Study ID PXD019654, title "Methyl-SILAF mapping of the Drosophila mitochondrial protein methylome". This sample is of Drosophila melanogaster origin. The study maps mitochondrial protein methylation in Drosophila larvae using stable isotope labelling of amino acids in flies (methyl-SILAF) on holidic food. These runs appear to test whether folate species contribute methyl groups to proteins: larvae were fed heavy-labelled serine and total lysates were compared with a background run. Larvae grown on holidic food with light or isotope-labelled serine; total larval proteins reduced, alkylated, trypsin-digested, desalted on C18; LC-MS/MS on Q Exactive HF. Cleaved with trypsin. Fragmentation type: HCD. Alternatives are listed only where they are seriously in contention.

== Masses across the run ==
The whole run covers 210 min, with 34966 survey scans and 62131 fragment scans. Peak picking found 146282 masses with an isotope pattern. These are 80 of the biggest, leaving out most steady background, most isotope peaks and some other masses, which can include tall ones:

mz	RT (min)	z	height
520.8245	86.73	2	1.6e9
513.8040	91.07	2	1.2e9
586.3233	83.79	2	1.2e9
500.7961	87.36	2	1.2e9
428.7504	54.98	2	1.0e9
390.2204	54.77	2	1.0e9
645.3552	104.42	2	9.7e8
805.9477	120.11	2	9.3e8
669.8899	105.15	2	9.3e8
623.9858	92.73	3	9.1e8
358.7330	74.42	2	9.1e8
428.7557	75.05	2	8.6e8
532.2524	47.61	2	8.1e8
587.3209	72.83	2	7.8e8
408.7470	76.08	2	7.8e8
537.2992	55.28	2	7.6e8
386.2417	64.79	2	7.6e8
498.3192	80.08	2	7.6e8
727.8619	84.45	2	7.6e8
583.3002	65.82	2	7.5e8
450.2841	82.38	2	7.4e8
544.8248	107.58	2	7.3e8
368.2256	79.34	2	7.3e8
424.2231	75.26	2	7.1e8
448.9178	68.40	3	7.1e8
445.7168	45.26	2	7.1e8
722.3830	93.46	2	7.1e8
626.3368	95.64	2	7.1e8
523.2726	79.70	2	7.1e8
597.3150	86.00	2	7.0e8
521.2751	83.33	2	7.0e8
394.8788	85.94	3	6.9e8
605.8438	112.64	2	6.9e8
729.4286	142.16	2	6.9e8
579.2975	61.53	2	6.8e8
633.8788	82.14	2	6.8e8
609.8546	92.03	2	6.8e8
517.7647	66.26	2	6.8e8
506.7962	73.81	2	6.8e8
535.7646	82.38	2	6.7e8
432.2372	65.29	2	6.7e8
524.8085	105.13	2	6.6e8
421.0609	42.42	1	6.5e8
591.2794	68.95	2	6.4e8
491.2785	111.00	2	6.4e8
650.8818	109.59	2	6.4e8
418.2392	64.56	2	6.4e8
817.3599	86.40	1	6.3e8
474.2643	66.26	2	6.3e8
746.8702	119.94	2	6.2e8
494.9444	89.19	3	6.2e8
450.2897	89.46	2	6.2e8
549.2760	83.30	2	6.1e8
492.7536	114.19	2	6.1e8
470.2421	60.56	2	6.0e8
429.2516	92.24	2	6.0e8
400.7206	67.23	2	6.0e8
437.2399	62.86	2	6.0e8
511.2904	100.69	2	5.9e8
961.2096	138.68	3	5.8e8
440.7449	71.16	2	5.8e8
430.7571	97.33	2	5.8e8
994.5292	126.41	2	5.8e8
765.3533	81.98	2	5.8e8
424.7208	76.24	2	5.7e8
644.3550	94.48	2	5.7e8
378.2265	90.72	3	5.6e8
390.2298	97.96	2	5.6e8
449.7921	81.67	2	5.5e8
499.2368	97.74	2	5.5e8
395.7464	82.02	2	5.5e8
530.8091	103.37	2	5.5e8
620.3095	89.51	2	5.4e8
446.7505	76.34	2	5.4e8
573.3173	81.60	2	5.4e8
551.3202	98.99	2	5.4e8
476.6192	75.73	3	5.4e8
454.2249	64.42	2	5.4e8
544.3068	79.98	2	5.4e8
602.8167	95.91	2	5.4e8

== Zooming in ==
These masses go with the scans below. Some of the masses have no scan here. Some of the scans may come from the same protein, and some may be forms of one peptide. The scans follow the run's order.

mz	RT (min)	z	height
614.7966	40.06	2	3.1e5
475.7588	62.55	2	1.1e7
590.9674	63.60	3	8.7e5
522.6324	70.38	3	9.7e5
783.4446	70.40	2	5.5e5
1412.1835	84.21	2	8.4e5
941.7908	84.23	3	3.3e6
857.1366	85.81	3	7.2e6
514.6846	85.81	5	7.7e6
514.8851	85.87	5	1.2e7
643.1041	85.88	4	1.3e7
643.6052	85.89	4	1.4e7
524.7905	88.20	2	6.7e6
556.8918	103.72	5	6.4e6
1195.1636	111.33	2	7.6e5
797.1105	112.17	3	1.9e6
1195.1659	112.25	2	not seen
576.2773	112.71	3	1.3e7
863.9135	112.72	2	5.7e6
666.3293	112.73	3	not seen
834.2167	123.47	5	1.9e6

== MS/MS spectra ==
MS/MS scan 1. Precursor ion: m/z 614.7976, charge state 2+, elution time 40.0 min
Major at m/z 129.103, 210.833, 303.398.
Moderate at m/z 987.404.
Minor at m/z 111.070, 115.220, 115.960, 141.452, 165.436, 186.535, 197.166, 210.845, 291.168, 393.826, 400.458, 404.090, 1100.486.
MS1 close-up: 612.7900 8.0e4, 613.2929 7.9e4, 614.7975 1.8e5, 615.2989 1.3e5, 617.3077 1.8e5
Labelled peaks: no ion series assigned
First choice: unknown

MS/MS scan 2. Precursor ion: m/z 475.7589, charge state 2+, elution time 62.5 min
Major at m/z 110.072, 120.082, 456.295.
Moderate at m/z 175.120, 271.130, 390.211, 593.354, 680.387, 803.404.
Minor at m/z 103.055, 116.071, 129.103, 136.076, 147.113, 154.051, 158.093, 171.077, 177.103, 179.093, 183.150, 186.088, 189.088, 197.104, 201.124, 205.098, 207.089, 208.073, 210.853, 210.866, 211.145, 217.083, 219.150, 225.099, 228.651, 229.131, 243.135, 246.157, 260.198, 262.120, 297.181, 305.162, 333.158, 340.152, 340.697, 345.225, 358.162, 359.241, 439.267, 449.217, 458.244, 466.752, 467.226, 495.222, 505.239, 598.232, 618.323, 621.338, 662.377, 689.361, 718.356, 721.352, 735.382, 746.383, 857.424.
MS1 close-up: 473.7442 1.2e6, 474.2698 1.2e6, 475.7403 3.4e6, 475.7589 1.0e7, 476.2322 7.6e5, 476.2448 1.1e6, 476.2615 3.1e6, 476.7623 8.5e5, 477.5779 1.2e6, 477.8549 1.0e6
Labelled peaks: [(110.072, "imm H"), (158.093, "y1-NH3"), (175.120, "y1"), (183.150, "internal-PI-CO"), (197.104, "internal-SH-CO"), (201.124, "internal-LS"), (207.089, "internal-SH-H2O"), (211.145, "internal-PI"), (225.099, "internal-SH"), (228.651, "y4 2+"), (229.131, "y2-NH3"), (243.135, "a2"), (246.157, "y2"), (271.130, "b2"), (297.181, "y5 2+"), (340.152, "b3-H2O"), (340.697, "y6 2+"), (358.162, "b3"), (359.241, "y3"), (439.267, "y4-NH3"), (456.295, "y4"), (466.752, "prec-H2O 2+"), (467.226, "a4"), (495.222, "b4"), (593.354, "y5"), (662.377, "y6-H2O"), (680.387, "y6")]
First choice: [+27.9949]-ELSHPIAR
Estimated probability: 85%
Other possibilities: none found
Protein: GM14349p (anon-WO0153538.36, Q9VAC1)

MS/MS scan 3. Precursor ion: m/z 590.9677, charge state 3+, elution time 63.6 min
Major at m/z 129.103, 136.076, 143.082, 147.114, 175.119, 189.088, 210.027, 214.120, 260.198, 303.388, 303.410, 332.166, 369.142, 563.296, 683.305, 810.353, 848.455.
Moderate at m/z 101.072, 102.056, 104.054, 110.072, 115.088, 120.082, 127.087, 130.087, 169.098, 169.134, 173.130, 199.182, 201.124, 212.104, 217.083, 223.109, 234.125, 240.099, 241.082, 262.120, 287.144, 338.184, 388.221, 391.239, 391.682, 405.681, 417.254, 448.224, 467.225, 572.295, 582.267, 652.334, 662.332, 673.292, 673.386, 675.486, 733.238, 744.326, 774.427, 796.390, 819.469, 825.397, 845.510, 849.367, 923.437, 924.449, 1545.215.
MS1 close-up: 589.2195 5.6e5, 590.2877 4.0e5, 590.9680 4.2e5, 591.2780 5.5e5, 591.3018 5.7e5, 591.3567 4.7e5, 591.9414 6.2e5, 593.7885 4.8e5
Labelled peaks: [(101.072, "imm Q"), (110.072, "imm H"), (129.103, "y1-H2O"), (130.087, "y1-NH3"), (136.076, "imm Y"), (147.114, "y1"), (388.221, "y4"), (405.681, "b7 2+"), (652.334, "y6"), (673.292, "b6"), (810.353, "b7"), (848.455, "y8"), (923.437, "b8")]
First choice: TGDRDQHLPVTYGPSK
Estimated probability: 90%
Other possibilities: none found
Protein: GH15472p (Slc25A46a, Q9VXK8)
Further peaks fit a co-eluting peptide: QEQLTDEYR, 2+, precursor 591.28. Ions: y1 175.119, y2 338.184, y3 467.225, y5 683.305, y6 796.390, y7 924.449

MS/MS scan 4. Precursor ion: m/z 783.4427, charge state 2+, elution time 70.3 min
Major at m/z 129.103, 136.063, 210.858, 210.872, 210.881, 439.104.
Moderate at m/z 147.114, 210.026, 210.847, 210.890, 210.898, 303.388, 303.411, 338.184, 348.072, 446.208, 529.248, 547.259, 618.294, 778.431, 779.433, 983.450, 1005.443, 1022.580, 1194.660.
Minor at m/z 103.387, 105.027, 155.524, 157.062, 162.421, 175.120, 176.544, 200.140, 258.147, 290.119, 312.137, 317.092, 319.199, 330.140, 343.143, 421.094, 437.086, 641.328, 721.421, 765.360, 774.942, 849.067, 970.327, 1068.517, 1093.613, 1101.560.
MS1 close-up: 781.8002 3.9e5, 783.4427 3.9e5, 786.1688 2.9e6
Labelled peaks: [(129.103, "y1-H2O"), (147.114, "y1"), (200.140, "b2"), (319.199, "y3"), (1022.580, "y10"), (1093.613, "y11"), (1194.660, "y12")]
First choice: KATATASTLSTTITAK
Estimated probability: 90%
Other possibilities: none found
Protein: Mitochondrial proton/calcium exchanger protein (Letm1, P91927)

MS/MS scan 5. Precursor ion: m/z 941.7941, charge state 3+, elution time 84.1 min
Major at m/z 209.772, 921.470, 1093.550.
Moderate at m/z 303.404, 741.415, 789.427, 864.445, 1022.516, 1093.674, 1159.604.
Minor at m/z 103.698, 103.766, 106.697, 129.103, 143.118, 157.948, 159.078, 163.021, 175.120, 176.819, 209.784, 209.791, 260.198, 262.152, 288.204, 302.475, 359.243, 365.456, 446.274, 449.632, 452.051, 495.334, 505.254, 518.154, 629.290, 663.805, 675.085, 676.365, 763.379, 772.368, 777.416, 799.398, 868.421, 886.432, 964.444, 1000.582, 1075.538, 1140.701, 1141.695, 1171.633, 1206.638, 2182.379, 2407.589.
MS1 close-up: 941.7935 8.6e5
Labelled peaks: [(159.078, "b2"), (175.120, "y1"), (288.204, "y2"), (359.243, "y3"), (446.274, "y4"), (629.290, "b8"), (676.365, "y6"), (777.416, "y7"), (799.398, "b10"), (864.445, "y8"), (868.421, "b11-H2O"), (886.432, "b11"), (921.470, "y9"), (1022.516, "y10"), (1075.538, "y11-H2O"), (1093.550, "y11"), (1206.638, "y12")]
First choice: ASTGSGPAGLSGGGPSSGSSGIATGSTTESALR at M+1
Estimated probability: 90%
Other possibilities: none found
Protein: Mitochondrial proton/calcium exchanger protein (Letm1, P91927)

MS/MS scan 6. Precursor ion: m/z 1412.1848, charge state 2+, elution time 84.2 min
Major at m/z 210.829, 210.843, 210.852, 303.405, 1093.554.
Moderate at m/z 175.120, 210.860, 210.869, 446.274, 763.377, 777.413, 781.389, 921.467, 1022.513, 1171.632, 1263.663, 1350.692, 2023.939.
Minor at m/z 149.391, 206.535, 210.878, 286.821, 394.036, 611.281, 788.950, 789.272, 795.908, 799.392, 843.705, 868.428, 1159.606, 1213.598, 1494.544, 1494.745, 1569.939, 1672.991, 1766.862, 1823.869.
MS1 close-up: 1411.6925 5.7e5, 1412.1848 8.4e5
Labelled peaks: [(175.120, "y1"), (446.274, "y4"), (611.281, "b8-H2O"), (777.413, "y7"), (781.389, "b10-H2O"), (799.392, "b10"), (921.467, "y9"), (1022.513, "y10"), (1093.554, "y11"), (1263.663, "y13"), (1350.692, "y14"), (1494.745, "y16")]
First choice: ASTGSGPAGLSGGGPSSGSSGIATGSTTESALR at M+1
Estimated probability: 90%
Other possibilities: none found
Protein: Mitochondrial proton/calcium exchanger protein (Letm1, P91927)

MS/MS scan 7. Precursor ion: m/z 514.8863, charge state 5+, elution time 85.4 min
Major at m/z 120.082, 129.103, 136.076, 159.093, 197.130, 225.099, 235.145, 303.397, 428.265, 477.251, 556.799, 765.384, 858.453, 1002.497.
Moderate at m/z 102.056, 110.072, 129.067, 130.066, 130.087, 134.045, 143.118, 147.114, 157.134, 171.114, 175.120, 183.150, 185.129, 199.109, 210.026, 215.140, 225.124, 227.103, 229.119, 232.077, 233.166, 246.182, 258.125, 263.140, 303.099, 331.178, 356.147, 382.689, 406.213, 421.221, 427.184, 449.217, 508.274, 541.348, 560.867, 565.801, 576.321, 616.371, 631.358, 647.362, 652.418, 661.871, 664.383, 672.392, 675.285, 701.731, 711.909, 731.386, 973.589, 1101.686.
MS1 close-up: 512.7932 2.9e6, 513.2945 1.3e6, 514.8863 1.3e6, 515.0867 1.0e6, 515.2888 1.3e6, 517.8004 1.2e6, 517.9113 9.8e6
Labelled peaks: [(102.056, "a1"), (110.072, "imm H"), (129.103, "y1-H2O"), (130.087, "y1-NH3"), (147.114, "y1"), (215.140, "a2"), (225.124, "b2-H2O"), (246.182, "y2"), (356.147, "internal-PEE"), (406.213, "y3"), (427.184, "internal-PEEA"), (449.217, "b4-H2O"), (477.251, "y4"), (508.274, "b9-H2O 2+"), (556.799, "b10-H2O 2+"), (565.801, "b10 2+"), (576.321, "y5"), (647.362, "y6"), (661.871, "b12-H2O 2+"), (664.383, "internal-PIAREP"), (701.731, "y19 3+"), (1002.497, "y9")]
First choice: ELSHPIAREPPIVKPEEAVAC[+57.0215]VK at M+1
Estimated probability: 90%
Other possibilities: none found
Protein: GM14349p (anon-WO0153538.36, Q9VAC1)

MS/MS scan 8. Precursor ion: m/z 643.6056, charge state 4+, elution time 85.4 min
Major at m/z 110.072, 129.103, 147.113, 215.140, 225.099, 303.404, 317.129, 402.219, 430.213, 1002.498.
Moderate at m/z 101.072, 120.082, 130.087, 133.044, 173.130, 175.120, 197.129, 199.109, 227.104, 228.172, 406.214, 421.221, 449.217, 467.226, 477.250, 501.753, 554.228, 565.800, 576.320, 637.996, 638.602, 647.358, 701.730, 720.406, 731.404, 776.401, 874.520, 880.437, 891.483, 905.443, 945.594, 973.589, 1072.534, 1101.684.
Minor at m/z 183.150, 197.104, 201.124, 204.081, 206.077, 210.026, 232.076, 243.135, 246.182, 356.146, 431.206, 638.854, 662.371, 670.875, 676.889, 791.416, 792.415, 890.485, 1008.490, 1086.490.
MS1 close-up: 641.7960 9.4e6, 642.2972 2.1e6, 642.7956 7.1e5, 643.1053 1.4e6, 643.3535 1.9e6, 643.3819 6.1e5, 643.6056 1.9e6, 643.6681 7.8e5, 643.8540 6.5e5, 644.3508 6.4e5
Labelled peaks: [(110.072, "imm H"), (129.103, "y1-H2O"), (130.087, "y1-NH3"), (133.044, "imm C(cam)"), (147.113, "y1"), (215.140, "a2"), (228.172, "y2-H2O"), (243.135, "b2"), (246.182, "y2"), (356.146, "internal-PEE"), (406.214, "y3"), (430.213, "internal-VAC[+57.0215]V"), (449.217, "b4-H2O"), (467.226, "b4"), (477.250, "y4"), (501.753, "y9 2+"), (565.800, "b10 2+"), (576.320, "y5"), (638.602, "prec-H2O 4+"), (638.854, "prec-H2O 4+ iso1"), (647.358, "y6"), (670.875, "b12 2+"), (701.730, "y19 3+"), (720.406, "b13 2+"), (776.401, "y7"), (905.443, "y8"), (1002.498, "y9")]
First choice: ELSHPIAREPPIVKPEEAVAC[+57.0215]VK at M+2
Estimated probability: 99%
Other possibilities: none found
Protein: GM14349p (anon-WO0153538.36, Q9VAC1)

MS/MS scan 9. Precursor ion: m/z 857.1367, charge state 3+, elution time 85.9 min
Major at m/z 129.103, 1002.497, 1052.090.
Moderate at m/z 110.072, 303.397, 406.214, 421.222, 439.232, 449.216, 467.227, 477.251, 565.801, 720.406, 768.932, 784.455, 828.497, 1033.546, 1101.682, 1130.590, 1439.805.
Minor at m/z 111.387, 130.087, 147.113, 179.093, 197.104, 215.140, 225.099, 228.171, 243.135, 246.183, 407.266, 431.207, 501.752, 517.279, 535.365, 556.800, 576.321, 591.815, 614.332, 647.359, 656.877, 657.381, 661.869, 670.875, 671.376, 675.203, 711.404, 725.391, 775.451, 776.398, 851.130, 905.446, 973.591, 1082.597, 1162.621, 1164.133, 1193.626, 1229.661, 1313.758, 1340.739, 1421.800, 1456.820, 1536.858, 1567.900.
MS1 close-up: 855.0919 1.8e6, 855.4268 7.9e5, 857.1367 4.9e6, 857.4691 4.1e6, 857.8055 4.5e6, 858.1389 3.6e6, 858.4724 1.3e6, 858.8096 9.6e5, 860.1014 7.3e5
Labelled peaks: [(110.072, "imm H"), (129.103, "y1-H2O"), (130.087, "y1-NH3"), (147.113, "y1"), (197.104, "internal-SH-CO"), (215.140, "a2"), (225.099, "internal-SH"), (228.171, "y2-H2O"), (243.135, "b2"), (246.183, "y2"), (406.214, "y3"), (407.266, "internal-PPIV"), (439.232, "a4"), (449.216, "b4-H2O"), (467.227, "b4"), (477.251, "y4"), (501.752, "y9 2+"), (517.279, "b9 2+"), (535.365, "internal-PPIVK"), (556.800, "b10-H2O 2+"), (565.801, "b10 2+"), (576.321, "y5"), (614.332, "b11 2+"), (647.359, "y6"), (661.869, "b12-H2O 2+"), (670.875, "b12 2+"), (671.376, "b12 2+ iso1"), (711.404, "b13-H2O 2+"), (720.406, "b13 2+"), (768.932, "y14 2+"), (775.451, "b14-H2O 2+"), (776.398, "y7"), (784.455, "b14 2+"), (851.130, "prec-H2O 3+"), (905.446, "y8"), (1002.497, "y9"), (1033.546, "b9"), (1052.090, "y19 2+"), (1082.597, "b20 2+"), (1130.590, "b10"), (1162.621, "b21 2+"), (1164.133, "y21 2+"), (1229.661, "y11"), (1340.739, "b12"), (1421.800, "b13-H2O"), (1439.805, "b13"), (1536.858, "y14"), (1567.900, "b14")]
First choice: ELSHPIAREPPIVKPEEAVAC[+57.0215]VK
Estimated probability: 99%
Other possibilities: none found
Protein: GM14349p (anon-WO0153538.36, Q9VAC1)

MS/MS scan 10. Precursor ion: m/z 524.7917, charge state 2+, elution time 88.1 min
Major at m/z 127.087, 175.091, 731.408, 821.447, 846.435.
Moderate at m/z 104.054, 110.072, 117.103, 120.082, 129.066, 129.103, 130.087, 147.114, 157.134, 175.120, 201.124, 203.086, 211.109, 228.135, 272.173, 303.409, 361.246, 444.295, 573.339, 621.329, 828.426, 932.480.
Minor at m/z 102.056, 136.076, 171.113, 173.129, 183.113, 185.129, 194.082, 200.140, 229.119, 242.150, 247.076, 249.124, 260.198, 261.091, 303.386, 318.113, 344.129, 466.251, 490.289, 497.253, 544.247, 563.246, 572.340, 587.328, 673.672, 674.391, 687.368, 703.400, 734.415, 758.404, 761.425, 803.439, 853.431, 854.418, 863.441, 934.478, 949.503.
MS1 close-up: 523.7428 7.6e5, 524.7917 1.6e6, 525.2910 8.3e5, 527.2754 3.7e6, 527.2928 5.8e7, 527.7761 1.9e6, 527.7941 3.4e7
Labelled peaks: [(102.056, "imm E"), (104.054, "imm M"), (129.103, "y1-H2O"), (130.087, "y1-NH3"), (147.114, "y1"), (200.140, "a2"), (211.109, "b2-NH3"), (228.135, "b2"), (260.198, "y2"), (361.246, "y3"), (466.251, "y8-H2O 2+"), (490.289, "y4"), (621.329, "y5"), (734.415, "y6"), (803.439, "y7-H2O"), (821.447, "y7"), (932.480, "y8-NH3"), (949.503, "y8")]
First choice: VQSLMETIK
Estimated probability: 99%
Other possibilities: none found
Protein: Sulfiredoxin (Srx, Q9VX10)

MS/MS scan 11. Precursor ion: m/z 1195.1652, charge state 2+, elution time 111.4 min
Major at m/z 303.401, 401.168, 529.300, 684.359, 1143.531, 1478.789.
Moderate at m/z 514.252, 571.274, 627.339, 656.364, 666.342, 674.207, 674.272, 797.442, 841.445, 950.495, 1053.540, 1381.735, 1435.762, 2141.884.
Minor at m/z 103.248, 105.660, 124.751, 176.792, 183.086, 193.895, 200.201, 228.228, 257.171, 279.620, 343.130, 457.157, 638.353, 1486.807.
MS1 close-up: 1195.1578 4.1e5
Labelled peaks: [(401.168, "internal-PSTD"), (514.252, "internal-PSTDI"), (529.300, "y5"), (571.274, "internal-PSTDIG"), (627.339, "b6"), (638.353, "internal-PPTIQT"), (797.442, "b8"), (841.445, "y8"), (1381.735, "y13"), (1478.789, "y14")]
First choice: ILPSTDIGLPPTIQTPSQPPTSK at M+1
Estimated probability: 90%
Other possibilities: none found
Protein: Mitochondrial proton/calcium exchanger protein (Letm1, P91927)

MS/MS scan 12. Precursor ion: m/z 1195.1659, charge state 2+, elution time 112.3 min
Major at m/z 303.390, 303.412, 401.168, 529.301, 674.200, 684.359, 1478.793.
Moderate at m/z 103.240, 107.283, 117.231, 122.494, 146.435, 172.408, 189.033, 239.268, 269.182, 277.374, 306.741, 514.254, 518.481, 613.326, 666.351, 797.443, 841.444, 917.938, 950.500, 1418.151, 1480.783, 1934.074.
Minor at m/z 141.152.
Labelled peaks: [(401.168, "internal-PSTD"), (514.254, "internal-PSTDI"), (529.301, "y5"), (797.443, "b8"), (841.444, "y8"), (1478.793, "y14")]
First choice: ILPSTDIGLPPTIQTPSQPPTSK at M+1
Estimated probability: 60%
Other possibilities: none found
Protein: Mitochondrial proton/calcium exchanger protein (Letm1, P91927), if the peptide is right

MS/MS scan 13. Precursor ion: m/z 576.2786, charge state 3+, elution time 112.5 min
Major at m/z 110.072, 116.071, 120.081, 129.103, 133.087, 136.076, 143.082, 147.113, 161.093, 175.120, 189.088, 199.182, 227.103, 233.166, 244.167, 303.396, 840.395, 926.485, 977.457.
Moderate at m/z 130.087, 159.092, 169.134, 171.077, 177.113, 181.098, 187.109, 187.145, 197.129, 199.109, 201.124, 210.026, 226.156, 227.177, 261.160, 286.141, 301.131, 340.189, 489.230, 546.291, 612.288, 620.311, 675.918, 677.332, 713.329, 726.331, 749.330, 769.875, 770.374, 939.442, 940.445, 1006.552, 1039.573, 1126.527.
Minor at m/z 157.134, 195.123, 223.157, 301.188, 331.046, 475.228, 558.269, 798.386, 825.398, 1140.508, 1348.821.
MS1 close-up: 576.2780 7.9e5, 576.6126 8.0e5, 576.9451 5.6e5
Labelled peaks: [(110.072, "imm H"), (129.103, "y1-H2O"), (130.087, "y1-NH3"), (136.076, "imm Y"), (147.113, "y1"), (161.093, "a2"), (171.077, "b2-H2O"), (189.088, "b2"), (226.156, "y2-H2O"), (244.167, "y2"), (286.141, "internal-LGD"), (489.230, "y9 2+"), (546.291, "y6"), (677.332, "y7"), (713.329, "y13 2+"), (769.875, "y14 2+"), (770.374, "y14 2+ iso1"), (840.395, "y8"), (977.457, "y9")]
First choice: STLGDLYHYMGSSAPK
Estimated probability: 99%
Other possibilities: none found
Protein: Sulfiredoxin (Srx, Q9VX10)

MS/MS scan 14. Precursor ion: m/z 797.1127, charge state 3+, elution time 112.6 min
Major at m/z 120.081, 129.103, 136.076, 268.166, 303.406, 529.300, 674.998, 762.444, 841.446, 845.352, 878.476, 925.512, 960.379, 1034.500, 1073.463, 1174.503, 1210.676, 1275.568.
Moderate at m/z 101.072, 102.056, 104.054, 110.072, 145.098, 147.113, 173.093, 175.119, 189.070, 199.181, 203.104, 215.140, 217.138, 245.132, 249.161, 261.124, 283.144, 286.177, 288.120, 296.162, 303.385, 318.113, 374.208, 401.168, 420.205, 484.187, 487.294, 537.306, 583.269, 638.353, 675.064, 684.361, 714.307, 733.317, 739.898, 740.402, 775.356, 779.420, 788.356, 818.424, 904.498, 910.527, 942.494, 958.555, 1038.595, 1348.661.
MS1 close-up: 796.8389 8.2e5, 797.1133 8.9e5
Labelled peaks: [(101.072, "imm Q"), (129.103, "y1-H2O"), (147.113, "y1"), (199.181, "a2"), (529.300, "y5"), (739.898, "y14 2+"), (740.402, "y14 2+ iso1"), (841.446, "y8"), (910.527, "b9"), (942.494, "y9")]
First choice: ILPSTDIGLPPTIQTPSQPPTSK at M+1
Estimated probability: 60%
Other possibilities: none found
Protein: Mitochondrial proton/calcium exchanger protein (Letm1, P91927), if the peptide is right

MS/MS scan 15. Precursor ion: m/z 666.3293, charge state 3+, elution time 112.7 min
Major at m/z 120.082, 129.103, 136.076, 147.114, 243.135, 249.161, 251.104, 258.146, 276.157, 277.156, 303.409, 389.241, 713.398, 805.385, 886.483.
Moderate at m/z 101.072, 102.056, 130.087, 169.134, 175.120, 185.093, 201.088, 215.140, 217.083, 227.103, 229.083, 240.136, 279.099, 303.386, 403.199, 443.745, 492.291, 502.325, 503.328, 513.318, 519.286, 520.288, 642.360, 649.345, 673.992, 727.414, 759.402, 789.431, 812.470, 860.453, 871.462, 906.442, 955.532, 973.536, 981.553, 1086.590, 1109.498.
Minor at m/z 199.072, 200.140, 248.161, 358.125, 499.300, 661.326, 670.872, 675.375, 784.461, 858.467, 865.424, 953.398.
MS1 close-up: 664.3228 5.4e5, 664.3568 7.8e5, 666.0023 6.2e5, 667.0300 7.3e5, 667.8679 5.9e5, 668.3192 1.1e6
Labelled peaks: no ion series assigned
First choice: no peptide assigned

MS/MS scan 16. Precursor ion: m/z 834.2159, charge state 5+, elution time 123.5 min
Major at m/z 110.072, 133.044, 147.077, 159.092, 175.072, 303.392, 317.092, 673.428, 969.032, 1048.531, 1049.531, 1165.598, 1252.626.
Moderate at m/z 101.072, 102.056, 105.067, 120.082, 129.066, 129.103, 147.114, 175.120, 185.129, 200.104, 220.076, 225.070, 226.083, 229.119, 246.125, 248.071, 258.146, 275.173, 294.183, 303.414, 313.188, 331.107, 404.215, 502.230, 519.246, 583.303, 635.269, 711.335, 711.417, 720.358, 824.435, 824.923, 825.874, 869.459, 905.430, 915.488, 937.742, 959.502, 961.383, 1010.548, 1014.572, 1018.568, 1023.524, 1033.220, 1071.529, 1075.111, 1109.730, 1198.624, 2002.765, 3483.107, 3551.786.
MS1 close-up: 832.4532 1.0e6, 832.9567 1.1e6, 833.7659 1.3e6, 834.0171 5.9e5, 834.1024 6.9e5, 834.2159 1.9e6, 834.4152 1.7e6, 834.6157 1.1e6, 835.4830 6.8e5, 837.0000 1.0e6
Labelled peaks: [(101.072, "imm Q"), (102.056, "imm E"), (110.072, "imm H"), (129.103, "y1-H2O"), (133.044, "imm C(cam)"), (147.077, "a2"), (147.114, "y1"), (175.072, "b2"), (258.146, "y2-NH3"), (275.173, "y2"), (317.092, "b3-H2O"), (404.215, "y3"), (519.246, "y4"), (915.488, "y8"), (969.032, "y17 2+"), (1010.548, "y9-H2O"), (1018.568, "y18 2+"), (1075.111, "y19 2+")]
First choice: SSC[+57.0215]STMDTTVHSAGIDETHLVPMSVIQRPIPSVLDEQK at M+1
Estimated probability: 60%
Other possibilities: none found
Protein: Sulfiredoxin (Srx, Q9VX10), if the peptide is right

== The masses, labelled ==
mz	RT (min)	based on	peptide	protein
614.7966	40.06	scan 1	unassigned	-
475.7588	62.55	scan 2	[+27.9949]-ELSHPIAR	GM14349p (Q9VAC1)
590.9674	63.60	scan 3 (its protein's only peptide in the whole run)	TGDRDQHLPVTYGPSK	Slc25A46a (rests on one peptide)
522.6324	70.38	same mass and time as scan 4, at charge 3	KATATASTLSTTITAK	Letm1
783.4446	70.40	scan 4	KATATASTLSTTITAK	Letm1
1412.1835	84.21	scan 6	ASTGSGPAGLSGGGPSSGSSGIATGSTTESALR at M+1	Letm1
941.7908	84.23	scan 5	ASTGSGPAGLSGGGPSSGSSGIATGSTTESALR at M+1	Letm1
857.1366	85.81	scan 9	ELSHPIAREPPIVKPEEAVAC[+57.0215]VK	GM14349p (Q9VAC1)
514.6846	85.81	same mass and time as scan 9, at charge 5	ELSHPIAREPPIVKPEEAVAC[+57.0215]VK	GM14349p (Q9VAC1)
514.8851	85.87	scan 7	ELSHPIAREPPIVKPEEAVAC[+57.0215]VK at M+1	GM14349p (Q9VAC1)
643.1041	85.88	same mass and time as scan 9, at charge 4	ELSHPIAREPPIVKPEEAVAC[+57.0215]VK	GM14349p (Q9VAC1)
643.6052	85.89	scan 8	ELSHPIAREPPIVKPEEAVAC[+57.0215]VK at M+2	GM14349p (Q9VAC1)
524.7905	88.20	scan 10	VQSLMETIK	Srx
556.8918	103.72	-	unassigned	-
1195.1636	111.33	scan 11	ILPSTDIGLPPTIQTPSQPPTSK at M+1	Letm1
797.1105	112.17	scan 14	ILPSTDIGLPPTIQTPSQPPTSK at M+1 (uncertain)	Letm1, if the peptide is right
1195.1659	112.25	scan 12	ILPSTDIGLPPTIQTPSQPPTSK at M+1 (uncertain)	Letm1, if the peptide is right
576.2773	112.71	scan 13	STLGDLYHYMGSSAPK	Srx
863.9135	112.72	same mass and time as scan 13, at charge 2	STLGDLYHYMGSSAPK	Srx
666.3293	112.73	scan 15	unassigned	-
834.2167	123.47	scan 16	SSC[+57.0215]STMDTTVHSAGIDETHLVPMSVIQRPIPSVLDEQK at M+1 (uncertain)	Srx, if the peptide is right

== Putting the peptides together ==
- Scans 2, 7, 8 and 9: 2 peptides of GM14349p (anon-WO0153538.36, Q9VAC1). These scans cover residues 37-59 of its 477 residues.
- Scans 4, 5, 6 and 11: 3 peptides of Mitochondrial proton/calcium exchanger protein (Letm1, P91927). These scans cover residues 930-962 and 972-1010 of its 1013 residues. Scans 12 and 14 may belong here too.
- Scans 10 and 13: 2 peptides of Sulfiredoxin (Srx, Q9VX10). These scans cover residues 84-92 and 144-159 of its 162 residues. Scan 16 may belong here too.